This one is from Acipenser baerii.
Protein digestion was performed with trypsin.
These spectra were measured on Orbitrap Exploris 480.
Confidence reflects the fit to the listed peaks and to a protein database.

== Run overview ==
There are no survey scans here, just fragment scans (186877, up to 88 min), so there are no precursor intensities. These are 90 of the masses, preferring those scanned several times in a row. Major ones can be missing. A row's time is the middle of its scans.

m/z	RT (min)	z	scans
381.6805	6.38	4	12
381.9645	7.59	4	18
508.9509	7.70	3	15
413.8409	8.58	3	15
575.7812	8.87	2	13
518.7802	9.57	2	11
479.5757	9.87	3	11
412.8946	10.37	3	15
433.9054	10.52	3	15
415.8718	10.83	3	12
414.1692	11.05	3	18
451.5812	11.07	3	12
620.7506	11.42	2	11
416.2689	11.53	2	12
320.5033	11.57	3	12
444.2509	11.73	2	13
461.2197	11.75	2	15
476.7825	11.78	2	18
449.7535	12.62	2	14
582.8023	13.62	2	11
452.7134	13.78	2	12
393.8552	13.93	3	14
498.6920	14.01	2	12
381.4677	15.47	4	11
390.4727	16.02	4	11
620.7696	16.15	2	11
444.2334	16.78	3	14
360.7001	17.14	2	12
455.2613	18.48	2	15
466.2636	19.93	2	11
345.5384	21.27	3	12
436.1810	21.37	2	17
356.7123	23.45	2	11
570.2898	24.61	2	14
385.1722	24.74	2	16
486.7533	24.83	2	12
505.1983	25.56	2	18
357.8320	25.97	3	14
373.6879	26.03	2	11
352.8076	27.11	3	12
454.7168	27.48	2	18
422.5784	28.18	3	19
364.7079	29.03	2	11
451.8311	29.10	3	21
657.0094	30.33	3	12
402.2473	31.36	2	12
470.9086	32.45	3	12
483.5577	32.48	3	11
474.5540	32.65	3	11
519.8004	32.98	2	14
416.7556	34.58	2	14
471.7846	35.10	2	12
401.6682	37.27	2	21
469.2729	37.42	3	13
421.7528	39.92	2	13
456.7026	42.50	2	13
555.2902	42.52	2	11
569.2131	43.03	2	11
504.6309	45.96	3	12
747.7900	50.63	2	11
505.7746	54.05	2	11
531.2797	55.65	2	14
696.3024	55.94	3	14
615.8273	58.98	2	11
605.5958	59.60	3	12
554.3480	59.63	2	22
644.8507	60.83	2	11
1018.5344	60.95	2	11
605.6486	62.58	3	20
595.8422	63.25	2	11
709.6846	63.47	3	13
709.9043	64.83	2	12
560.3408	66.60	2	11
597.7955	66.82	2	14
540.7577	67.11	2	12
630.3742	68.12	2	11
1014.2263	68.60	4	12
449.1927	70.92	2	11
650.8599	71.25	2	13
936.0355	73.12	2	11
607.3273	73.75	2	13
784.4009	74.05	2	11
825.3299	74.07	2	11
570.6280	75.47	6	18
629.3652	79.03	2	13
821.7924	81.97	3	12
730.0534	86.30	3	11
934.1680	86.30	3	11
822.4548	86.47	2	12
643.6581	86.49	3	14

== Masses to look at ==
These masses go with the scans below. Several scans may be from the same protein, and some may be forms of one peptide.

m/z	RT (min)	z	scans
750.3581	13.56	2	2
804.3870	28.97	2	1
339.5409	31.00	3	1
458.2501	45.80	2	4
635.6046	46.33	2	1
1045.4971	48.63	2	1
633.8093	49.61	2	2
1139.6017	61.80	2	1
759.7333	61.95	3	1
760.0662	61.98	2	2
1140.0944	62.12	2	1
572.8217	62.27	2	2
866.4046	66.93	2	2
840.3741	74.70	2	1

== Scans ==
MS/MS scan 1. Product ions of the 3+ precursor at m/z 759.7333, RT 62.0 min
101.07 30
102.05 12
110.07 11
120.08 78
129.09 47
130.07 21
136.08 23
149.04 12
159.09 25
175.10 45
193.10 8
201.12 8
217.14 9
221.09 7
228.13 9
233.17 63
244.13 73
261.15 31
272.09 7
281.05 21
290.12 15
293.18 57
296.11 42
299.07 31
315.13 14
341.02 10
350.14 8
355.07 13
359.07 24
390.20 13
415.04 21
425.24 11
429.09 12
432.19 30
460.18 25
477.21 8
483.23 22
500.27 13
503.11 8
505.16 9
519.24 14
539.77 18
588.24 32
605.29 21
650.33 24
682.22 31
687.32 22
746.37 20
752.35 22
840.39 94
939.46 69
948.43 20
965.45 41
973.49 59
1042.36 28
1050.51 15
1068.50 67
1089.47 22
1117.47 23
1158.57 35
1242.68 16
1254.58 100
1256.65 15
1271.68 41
Likeliest peptide: GHLDNISNNLLIGAVNIENEK (confidence 90%)
Matched peaks: 110.07 [imm H]; 390.20 [y3]; 483.23 [b9²⁺]; 519.24 [y4]; 539.77 [b10²⁺]; 650.33 [b6]; 746.37 [y6]; 948.43 [b9-NH3]; 965.45 [b9]; 973.49 [y9]

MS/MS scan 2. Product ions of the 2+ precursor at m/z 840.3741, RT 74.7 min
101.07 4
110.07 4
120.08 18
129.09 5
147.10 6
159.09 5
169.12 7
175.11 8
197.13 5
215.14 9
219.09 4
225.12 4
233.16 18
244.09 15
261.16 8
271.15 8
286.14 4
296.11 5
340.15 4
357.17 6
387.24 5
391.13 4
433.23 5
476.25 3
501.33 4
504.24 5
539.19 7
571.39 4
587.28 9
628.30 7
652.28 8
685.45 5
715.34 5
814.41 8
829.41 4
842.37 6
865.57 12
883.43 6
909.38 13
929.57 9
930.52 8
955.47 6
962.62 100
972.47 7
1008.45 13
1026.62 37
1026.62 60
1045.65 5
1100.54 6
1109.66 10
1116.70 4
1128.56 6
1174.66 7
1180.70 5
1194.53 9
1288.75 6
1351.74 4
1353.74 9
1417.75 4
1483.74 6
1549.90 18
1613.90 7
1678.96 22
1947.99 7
Likeliest peptide: ELDQWVEQLNEC[+45.9877]K (confidence 45%); else EIDQWVEQLNEC[+45.9877]K (confidence 45%)
These differ only by I and L, which have the same mass.
Matched peaks (best match): 101.07 [imm Q]; 215.14 [a2]; 225.12 [b2-H2O]; 296.11 [y2]; 340.15 [b3-H2O]; 539.19 [y4]; 652.28 [y5]; 909.38 [y7]; 1008.45 [y8]; 1194.53 [y9]
Apparently also in the isolation window: RADEGVSVSAQQYGLESLYFDGK (3+), giving 628.30 [b6]; 715.34 [b7]; 814.41 [b8]; 829.41 [y7]; 972.47 [b10]; 1128.56 [y10]

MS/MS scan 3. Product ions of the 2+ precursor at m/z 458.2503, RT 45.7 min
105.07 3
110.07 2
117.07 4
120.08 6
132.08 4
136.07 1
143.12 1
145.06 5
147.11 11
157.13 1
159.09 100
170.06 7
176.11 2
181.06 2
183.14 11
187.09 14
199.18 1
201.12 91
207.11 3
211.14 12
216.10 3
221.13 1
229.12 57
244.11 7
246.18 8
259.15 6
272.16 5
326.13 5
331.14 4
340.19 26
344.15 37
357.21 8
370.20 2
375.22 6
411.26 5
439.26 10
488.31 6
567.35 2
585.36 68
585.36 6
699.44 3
Likeliest peptide: SGWPLEVK (confidence 99%)
Matched peaks: 117.07 [a2]; 145.06 [b2]; 159.09 [imm W]; 246.18 [y2]; 331.14 [b3]; 340.19 [int(PLE)]; 357.21 [y3-H2O]; 375.22 [y3]; 439.26 [int(PLEV)]; 488.31 [y4]; 567.35 [y5-H2O]; 585.36 [y5]

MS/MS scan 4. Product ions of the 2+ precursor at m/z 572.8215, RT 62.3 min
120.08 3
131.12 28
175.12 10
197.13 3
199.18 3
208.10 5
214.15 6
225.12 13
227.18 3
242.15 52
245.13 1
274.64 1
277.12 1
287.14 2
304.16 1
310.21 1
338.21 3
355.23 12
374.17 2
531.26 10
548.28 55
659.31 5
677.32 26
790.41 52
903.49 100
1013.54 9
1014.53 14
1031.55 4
Likeliest peptide: LQLLEPFER (confidence 99%)
Matched peaks: 120.08 [imm F]; 175.12 [y1]; 214.15 [a2]; 225.12 [b2-NH3]; 242.15 [b2]; 245.13 [int(PF)]; 274.64 [y4²⁺]; 277.12 [int(FE)]; 287.14 [y2-NH3]; 304.16 [y2]; 338.21 [b3-NH3]; 355.23 [b3]; 374.17 [int(EPF)]; 531.26 [y4-NH3]; 548.28 [y4]; 659.31 [y5-H2O]; 677.32 [y5]; 790.41 [y6]; 903.49 [y7]; 1013.54 [y8-H2O]; 1014.53 [y8-NH3]; 1031.55 [y8]

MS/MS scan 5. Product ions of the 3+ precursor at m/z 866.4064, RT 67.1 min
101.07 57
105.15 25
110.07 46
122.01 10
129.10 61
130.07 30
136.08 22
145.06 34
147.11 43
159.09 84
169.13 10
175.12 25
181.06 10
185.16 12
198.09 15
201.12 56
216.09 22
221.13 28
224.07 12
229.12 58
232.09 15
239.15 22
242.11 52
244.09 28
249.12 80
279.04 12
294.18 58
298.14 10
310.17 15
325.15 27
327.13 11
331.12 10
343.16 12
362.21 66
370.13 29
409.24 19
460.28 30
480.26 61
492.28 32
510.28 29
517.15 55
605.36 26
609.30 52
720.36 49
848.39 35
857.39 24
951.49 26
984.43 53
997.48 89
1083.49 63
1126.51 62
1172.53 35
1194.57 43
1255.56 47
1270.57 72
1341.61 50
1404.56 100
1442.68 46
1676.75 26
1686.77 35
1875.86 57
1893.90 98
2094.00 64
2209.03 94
Likeliest peptide: DGSQDTVSLNHTFNETQIEWFK at M+1 (confidence 98%)
Matched peaks: 101.07 [imm Q]; 110.07 [imm H]; 129.10 [y1-H2O]; 145.06 [a2]; 147.11 [y1]; 159.09 [imm W]; 232.09 [a3]; 294.18 [y2]; 331.12 [int(SQD)]; 370.13 [b4-H2O]; 480.26 [y3]; 609.30 [y4]; 951.49 [y7]; 1194.57 [y9]; 1255.56 [b12]; 1341.61 [y10]; 1442.68 [y11]; 1676.75 [y13-NH3]; 1875.86 [y15-H2O]; 1893.90 [y15]; 2094.00 [y17]; 2209.03 [y18]

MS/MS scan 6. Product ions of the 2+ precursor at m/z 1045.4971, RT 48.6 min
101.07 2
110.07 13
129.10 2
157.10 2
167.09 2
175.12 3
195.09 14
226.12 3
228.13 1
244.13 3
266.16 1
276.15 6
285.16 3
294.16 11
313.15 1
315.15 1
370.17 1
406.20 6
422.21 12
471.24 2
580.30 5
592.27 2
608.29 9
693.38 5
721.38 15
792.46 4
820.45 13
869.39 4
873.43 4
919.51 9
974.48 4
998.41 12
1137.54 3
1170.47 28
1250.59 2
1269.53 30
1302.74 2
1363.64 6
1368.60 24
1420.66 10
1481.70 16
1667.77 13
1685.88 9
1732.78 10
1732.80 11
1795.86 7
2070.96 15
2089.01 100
Likeliest peptide: HGVQWLVVGDENYGEGSSR at M+1 (confidence 99%)
Matched peaks: 101.07 [imm Q]; 110.07 [imm H]; 129.10 [int(GV-CO)]; 157.10 [int(GV)]; 167.09 [a2]; 175.12 [y1]; 195.09 [b2]; 228.13 [int(VQ)]; 266.16 [a3]; 276.15 [b3-H2O]; 285.16 [int(GVQ)]; 294.16 [b3]; 315.15 [int(QW)]; 406.20 [y4]; 422.21 [b4]; 471.24 [int(GVQW)]; 580.30 [a5]; 592.27 [y6]; 608.29 [b5]; 693.38 [a6]; 721.38 [b6]; 792.46 [a7]; 820.45 [b7]; 919.51 [b8]; 998.41 [y9]; 1170.47 [y11]; 1269.53 [y12]; 1368.60 [y13]; 1481.70 [y14]; 1667.77 [y15]

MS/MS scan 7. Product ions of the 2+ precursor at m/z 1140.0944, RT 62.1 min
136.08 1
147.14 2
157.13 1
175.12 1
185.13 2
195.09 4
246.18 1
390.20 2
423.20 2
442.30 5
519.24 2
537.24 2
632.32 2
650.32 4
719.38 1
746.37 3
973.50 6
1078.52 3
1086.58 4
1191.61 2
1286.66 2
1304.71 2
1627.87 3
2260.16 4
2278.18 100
Likeliest peptide: GHLDNISNNLLIGAVNIENEK at M+2 (confidence 99%)
Matched peaks: 195.09 [b2]; 390.20 [y3]; 423.20 [b4]; 519.24 [y4]; 537.24 [b5]; 632.32 [y5]; 650.32 [b6]; 746.37 [y6]; 973.50 [y9]; 1078.52 [b10]; 1086.58 [y10]; 1191.61 [b11]; 1304.71 [b12]; 1627.87 [y15]

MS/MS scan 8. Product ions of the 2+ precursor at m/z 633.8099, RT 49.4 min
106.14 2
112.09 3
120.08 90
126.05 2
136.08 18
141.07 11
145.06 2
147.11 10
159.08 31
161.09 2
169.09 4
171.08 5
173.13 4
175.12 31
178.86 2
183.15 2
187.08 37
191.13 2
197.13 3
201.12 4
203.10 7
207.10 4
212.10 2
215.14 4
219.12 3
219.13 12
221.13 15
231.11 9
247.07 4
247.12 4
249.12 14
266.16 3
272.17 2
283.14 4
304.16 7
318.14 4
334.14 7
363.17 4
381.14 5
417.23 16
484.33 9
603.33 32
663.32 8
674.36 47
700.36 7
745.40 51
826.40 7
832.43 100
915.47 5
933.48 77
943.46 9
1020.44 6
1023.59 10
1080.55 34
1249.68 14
Likeliest peptide: GEFTSAAWIER (confidence 99%)
Matched peaks: 112.09 [imm R-NH3]; 120.08 [imm F]; 175.12 [y1]; 221.13 [int(FT-CO)]; 231.11 [int(FT-H2O)]; 249.12 [int(FT)]; 304.16 [y2]; 334.14 [b3]; 603.33 [y4]; 674.36 [y5]; 745.40 [y6]; 832.43 [y7]; 915.47 [y8-H2O]; 933.48 [y8]; 1080.55 [y9]

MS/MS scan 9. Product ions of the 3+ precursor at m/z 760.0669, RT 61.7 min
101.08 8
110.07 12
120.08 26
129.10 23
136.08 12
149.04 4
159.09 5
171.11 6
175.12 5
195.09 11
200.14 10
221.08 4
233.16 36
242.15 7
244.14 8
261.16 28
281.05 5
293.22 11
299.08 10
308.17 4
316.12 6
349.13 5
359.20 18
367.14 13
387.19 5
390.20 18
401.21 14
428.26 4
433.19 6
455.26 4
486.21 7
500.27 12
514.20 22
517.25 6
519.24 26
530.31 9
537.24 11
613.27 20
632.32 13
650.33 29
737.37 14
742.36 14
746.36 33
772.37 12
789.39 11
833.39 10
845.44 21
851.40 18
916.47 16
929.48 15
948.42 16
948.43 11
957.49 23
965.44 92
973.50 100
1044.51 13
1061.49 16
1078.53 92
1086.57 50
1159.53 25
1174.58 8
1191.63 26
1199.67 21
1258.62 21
Likeliest peptide: GHLDNISNNLLIGAVNIENEK at M+1 (confidence 99%)
Matched peaks: 110.07 [imm H]; 129.10 [y1-H2O]; 171.11 [int(IG)]; 195.09 [b2]; 242.15 [int(IGA)]; 308.17 [b3]; 316.12 [int(SNN)]; 390.20 [y3]; 455.26 [int(NNLL)]; 519.24 [y4]; 537.24 [b5]; 632.32 [y5]; 650.33 [b6]; 737.37 [b7]; 746.36 [y6]; 833.39 [b8-H2O]; 845.44 [y7]; 851.40 [b8]; 916.47 [y8]; 948.42 [b9-NH3]; 965.44 [b9]; 973.50 [y9]; 1061.49 [b10-NH3]; 1078.53 [b10]; 1086.57 [y10]; 1174.58 [b11-NH3]; 1191.63 [b11]; 1199.67 [y11]

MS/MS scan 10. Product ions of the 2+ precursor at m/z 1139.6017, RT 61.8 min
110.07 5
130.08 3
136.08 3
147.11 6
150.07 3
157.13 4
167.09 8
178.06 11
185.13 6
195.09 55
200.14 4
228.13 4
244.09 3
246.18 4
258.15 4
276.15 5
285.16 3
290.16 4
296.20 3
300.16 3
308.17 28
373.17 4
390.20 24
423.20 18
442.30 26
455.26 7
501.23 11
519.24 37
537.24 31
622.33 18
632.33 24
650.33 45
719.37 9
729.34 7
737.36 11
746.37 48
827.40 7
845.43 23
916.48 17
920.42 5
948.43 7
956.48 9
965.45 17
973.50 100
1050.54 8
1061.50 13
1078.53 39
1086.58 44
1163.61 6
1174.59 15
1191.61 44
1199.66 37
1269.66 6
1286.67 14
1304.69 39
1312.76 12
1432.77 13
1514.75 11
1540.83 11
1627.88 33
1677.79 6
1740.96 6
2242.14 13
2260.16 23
Likeliest peptide: GHLDNISNNLLIGAVNIENEK at M+1 (confidence 99%)
Matched peaks: 110.07 [imm H]; 147.11 [y1]; 167.09 [a2]; 195.09 [b2]; 200.14 [int(NI-CO)]; 228.13 [int(NI)]; 244.09 [int(EN)]; 258.15 [y2-H2O]; 276.15 [y2]; 285.16 [int(AVN)]; 290.16 [b3-H2O]; 308.17 [b3]; 373.17 [y3-NH3]; 390.20 [y3]; 423.20 [b4]; 455.26 [int(NNLL)]; 501.23 [y4-H2O]; 519.24 [y4]; 537.24 [b5]; 622.33 [a6]; 632.33 [y5]; 650.33 [b6]; 729.34 [y6-NH3]; 737.36 [b7]; 746.37 [y6]; 845.43 [y7]; 916.48 [y8]; 948.43 [b9-NH3]; 956.48 [y9-NH3]; 965.45 [b9]; 973.50 [y9]; 1050.54 [a10]; 1061.50 [b10-NH3]; 1078.53 [b10]; 1086.58 [y10]; 1163.61 [a11]; 1174.59 [b11-NH3]; 1191.61 [b11]; 1199.66 [y11]; 1286.67 [b12-H2O]; 1304.69 [b12]; 1312.76 [y12]; 1432.77 [b14]; 1540.83 [y14]; 1627.88 [y15]; 1740.96 [y16]

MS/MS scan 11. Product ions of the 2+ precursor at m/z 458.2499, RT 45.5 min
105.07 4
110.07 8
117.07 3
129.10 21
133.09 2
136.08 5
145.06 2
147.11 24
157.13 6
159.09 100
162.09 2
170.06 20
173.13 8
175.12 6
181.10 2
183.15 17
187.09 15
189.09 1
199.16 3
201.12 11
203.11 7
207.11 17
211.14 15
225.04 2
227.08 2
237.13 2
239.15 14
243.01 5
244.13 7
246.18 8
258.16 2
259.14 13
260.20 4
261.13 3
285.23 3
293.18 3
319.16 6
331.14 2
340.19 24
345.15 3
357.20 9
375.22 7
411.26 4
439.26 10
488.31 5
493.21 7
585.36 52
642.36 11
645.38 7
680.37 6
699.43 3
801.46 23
The same precursor as scan 3 and at about the same time. Recurring here: scan 3's b2, b3, y2, y3, y4 and y5.
Likeliest peptide: SGWPLEVK (confidence 99%)
Matched peaks: 117.07 [a2]; 145.06 [b2]; 159.09 [imm W]; 246.18 [y2]; 293.18 [y5²⁺]; 331.14 [b3]; 340.19 [int(PLE)]; 375.22 [y3]; 439.26 [int(PLEV)]; 488.31 [y4]; 585.36 [y5]

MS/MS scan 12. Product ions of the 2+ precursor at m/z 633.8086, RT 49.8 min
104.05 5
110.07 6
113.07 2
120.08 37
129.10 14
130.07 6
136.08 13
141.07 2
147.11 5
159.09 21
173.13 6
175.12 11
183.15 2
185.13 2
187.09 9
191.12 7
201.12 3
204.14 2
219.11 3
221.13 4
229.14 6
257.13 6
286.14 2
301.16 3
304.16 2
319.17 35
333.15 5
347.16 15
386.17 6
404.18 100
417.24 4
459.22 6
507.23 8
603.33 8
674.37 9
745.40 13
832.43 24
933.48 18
Same precursor as scan 8 and at about the same time. The peaks in common include that scan's y1, y2, y4, y5, y6, y7 and y8.
Likeliest peptide: GEFTSAAWIER (confidence 99%)
Matched peaks: 120.08 [imm F]; 175.12 [y1]; 304.16 [y2]; 417.24 [y3]; 603.33 [y4]; 674.37 [y5]; 745.40 [y6]; 832.43 [y7]; 933.48 [y8]

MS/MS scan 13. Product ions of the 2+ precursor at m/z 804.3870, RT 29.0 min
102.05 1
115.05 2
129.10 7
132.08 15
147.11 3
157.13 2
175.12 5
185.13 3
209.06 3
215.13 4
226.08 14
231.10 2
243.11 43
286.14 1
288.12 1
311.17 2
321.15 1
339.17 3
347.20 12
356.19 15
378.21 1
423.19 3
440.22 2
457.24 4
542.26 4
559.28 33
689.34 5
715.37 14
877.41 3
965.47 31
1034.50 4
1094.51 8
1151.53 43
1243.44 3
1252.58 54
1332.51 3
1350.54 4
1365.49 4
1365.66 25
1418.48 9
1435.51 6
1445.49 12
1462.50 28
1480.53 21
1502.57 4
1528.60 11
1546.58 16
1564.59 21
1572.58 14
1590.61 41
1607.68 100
Likeliest peptide: NQLTGEYSGVPDTAR (confidence 99%)
Matched peaks: 175.12 [y1]; 226.08 [b2-NH3]; 243.11 [b2]; 288.12 [int(TGE)]; 339.17 [b3-NH3]; 347.20 [y3]; 356.19 [b3]; 440.22 [b4-NH3]; 457.24 [b4]; 542.26 [y5-NH3]; 559.28 [y5]; 715.37 [y7]; 965.47 [y9]; 1094.51 [y10]; 1151.53 [y11]; 1252.58 [y12]; 1365.66 [y13]

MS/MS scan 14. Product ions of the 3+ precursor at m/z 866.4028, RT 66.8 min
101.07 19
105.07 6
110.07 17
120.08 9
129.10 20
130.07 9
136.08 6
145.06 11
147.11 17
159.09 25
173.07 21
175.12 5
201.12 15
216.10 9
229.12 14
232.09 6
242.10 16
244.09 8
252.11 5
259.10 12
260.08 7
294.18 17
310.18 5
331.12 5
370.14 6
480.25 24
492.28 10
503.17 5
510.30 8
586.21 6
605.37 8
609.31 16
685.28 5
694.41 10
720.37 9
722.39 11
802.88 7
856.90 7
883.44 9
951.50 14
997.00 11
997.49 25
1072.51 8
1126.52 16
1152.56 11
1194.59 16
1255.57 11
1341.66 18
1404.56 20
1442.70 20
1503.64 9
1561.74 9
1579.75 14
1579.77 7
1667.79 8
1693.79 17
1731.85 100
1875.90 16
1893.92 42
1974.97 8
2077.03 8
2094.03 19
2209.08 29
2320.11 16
Likeliest peptide: DGSQDTVSLNHTFNETQIEWFK at M+1 (confidence 99%)
Matched peaks: 101.07 [imm Q]; 110.07 [imm H]; 120.08 [imm F]; 145.06 [a2]; 147.11 [y1]; 159.09 [imm W]; 201.12 [int(TV)]; 216.10 [int(SQ)]; 232.09 [a3]; 244.09 [int(QD)]; 252.11 [int(NH)]; 260.08 [b3]; 294.18 [y2]; 331.12 [int(SQD)]; 370.14 [b4-H2O]; 503.17 [b5]; 586.21 [b6-H2O]; 609.31 [y4]; 685.28 [b7-H2O]; 722.39 [y5]; 951.50 [y7]; 997.00 [y16²⁺]; 1194.59 [y9]; 1255.57 [b12]; 1341.66 [y10]; 1442.70 [y11]; 1561.74 [y12-H2O]; 1579.75 [y12]; 1693.79 [y13]; 1875.90 [y15-H2O]; 1893.92 [y15]; 1974.97 [y16-H2O]; 2077.03 [y17-NH3]; 2094.03 [y17]; 2209.08 [y18]; 2320.11 [y19-NH3]

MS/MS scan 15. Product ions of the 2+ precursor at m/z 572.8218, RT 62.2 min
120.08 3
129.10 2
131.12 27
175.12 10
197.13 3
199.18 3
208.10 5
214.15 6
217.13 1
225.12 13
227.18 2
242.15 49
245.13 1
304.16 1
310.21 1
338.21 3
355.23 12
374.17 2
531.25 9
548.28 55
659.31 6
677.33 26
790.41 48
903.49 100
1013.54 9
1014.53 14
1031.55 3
The same precursor as scan 4 and at about the same time. The peaks in common include scan 4's b3, y1, y2, y4, y5, y6, y7 and y8.
Likeliest peptide: LQLLEPFER (confidence 99%)
Matched peaks: 120.08 [imm F]; 175.12 [y1]; 214.15 [a2]; 217.13 [int(PF-CO)]; 225.12 [b2-NH3]; 242.15 [b2]; 245.13 [int(PF)]; 304.16 [y2]; 338.21 [b3-NH3]; 355.23 [b3]; 374.17 [int(EPF)]; 531.25 [y4-NH3]; 548.28 [y4]; 659.31 [y5-H2O]; 677.33 [y5]; 790.41 [y6]; 903.49 [y7]; 1013.54 [y8-H2O]; 1014.53 [y8-NH3]; 1031.55 [y8]

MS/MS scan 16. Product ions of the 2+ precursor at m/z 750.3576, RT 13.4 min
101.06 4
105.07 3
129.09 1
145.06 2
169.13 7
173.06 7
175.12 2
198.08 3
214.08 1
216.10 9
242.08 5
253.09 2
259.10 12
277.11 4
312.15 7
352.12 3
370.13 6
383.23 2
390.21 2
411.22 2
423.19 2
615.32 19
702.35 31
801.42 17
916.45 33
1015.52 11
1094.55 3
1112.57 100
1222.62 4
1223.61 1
Likeliest peptide: GDSQPVDVSPQSQR (confidence 99%)
Matched peaks: 145.06 [a2]; 173.06 [b2]; 175.12 [y1]; 216.10 [int(SQ)]; 242.08 [b3-H2O]; 312.15 [int(PVD)]; 370.13 [b4-H2O]; 390.21 [y3]; 411.22 [int(PVDV)]; 615.32 [y5]; 702.35 [y6]; 801.42 [y7]; 916.45 [y8]; 1015.52 [y9]; 1094.55 [y10-H2O]; 1112.57 [y10]; 1222.62 [y11-H2O]; 1223.61 [y11-NH3]

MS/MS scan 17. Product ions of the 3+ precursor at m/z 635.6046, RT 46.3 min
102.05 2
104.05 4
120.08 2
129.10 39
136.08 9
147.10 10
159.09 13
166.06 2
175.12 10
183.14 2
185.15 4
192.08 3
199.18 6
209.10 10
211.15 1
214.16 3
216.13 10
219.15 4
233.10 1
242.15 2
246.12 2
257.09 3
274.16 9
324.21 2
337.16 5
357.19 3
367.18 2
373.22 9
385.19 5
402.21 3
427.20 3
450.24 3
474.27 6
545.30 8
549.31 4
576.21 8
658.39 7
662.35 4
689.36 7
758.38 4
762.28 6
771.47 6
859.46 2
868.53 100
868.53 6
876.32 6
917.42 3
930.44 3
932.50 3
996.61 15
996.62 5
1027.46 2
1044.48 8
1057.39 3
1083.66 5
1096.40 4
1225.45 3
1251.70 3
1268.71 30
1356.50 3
Likeliest peptide: AHQLVMEGYNWC[+45.9877]HDR (confidence 99%)
Matched peaks: 104.05 [imm M]; 136.08 [imm Y]; 159.09 [imm W]; 175.12 [y1]; 209.10 [b2]; 337.16 [b3]; 427.20 [y3]; 450.24 [b4]; 549.31 [b5]; 576.21 [y4]; 662.35 [b6-H2O]; 762.28 [y5]; 876.32 [y6]; 1096.40 [y8]; 1225.45 [y9]; 1356.50 [y10]

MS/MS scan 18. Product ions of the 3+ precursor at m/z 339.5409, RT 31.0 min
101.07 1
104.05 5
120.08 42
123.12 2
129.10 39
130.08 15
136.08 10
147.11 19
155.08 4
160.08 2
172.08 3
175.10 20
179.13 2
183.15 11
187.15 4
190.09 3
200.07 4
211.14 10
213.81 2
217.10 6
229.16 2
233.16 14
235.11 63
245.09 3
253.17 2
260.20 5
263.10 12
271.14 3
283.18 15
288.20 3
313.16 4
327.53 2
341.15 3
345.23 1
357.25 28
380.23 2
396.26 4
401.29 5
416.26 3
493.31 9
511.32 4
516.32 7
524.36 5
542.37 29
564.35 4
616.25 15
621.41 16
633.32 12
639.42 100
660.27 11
Likeliest peptide: DFLPGKPLK at M+2 (confidence 99%)
Matched peaks: 120.08 [imm F]; 129.10 [y1-H2O]; 147.11 [y1]; 155.08 [int(PG)]; 179.13 [y3²⁺]; 183.15 [int(LP-CO)]; 211.14 [int(LP)]; 213.81 [y6³⁺]; 235.11 [a2]; 245.09 [b2-H2O]; 260.20 [y2]; 263.10 [b2]; 283.18 [int(PGK)]; 357.25 [y3]; 380.23 [int(PGKP)]; 396.26 [int(LPGK)]; 493.31 [int(PGKPL)]; 542.37 [y5]; 639.42 [y6]

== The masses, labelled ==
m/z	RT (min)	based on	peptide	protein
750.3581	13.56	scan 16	GDSQPVDVSPQSQR	Aconitate hydratase, mitochondrial (A0AAD8CIW6)
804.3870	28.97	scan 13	NQLTGEYSGVPDTAR	Aconitate hydratase, mitochondrial (A0AAD8CIW6)
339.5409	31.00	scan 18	DFLPGKPLK at M+2	Aconitate hydratase, mitochondrial (A0AAD8CIW6)
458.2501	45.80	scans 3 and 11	SGWPLEVK	Aconitate hydratase, mitochondrial (A0AAD8CIW6)
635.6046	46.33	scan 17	AHQLVMEGYNWC[+45.9877]HDR	PPP2CB
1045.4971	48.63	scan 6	HGVQWLVVGDENYGEGSSR at M+1	Aconitate hydratase, mitochondrial (A0AAD8CIW6)
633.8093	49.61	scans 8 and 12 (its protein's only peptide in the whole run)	GEFTSAAWIER	GANAB (rests on one peptide)
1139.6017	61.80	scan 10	GHLDNISNNLLIGAVNIENEK at M+1	Aconitate hydratase, mitochondrial (A0AAD8CIW6)
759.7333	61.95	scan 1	GHLDNISNNLLIGAVNIENEK	Aconitate hydratase, mitochondrial (A0AAD8CIW6)
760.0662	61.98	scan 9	GHLDNISNNLLIGAVNIENEK at M+1	Aconitate hydratase, mitochondrial (A0AAD8CIW6)
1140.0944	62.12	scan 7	GHLDNISNNLLIGAVNIENEK at M+2	Aconitate hydratase, mitochondrial (A0AAD8CIW6)
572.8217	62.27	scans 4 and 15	LQLLEPFER	Aconitate hydratase, mitochondrial (A0AAD8CIW6)
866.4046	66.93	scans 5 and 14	DGSQDTVSLNHTFNETQIEWFK at M+1	Aconitate hydratase, mitochondrial (A0AAD8CIW6)
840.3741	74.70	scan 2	ELDQWVEQLNEC[+45.9877]K (I or L uncertain)	PPP2CB

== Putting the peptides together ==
- Scans 1, 3, 4, 5, 6, 7, 9, 10, 11, 13, 14, 15, 16 and 18: 8 peptides of Aconitate hydratase, mitochondrial (AOXY_G33950, A0AAD8CIW6, Acipenser oxyrinchus). These scans cover residues 330-337, 508-530, 565-585, 591-605, 610-628, 688-696 and 703-724 of its 736 residues.
- Scans 2 and 17: 2 peptides of Serine/threonine-protein phosphatase (PPP2CB, A0AAD8LW79, Acipenser oxyrinchus). These scans cover residues 9-21 and 240-254 of its 309 residues.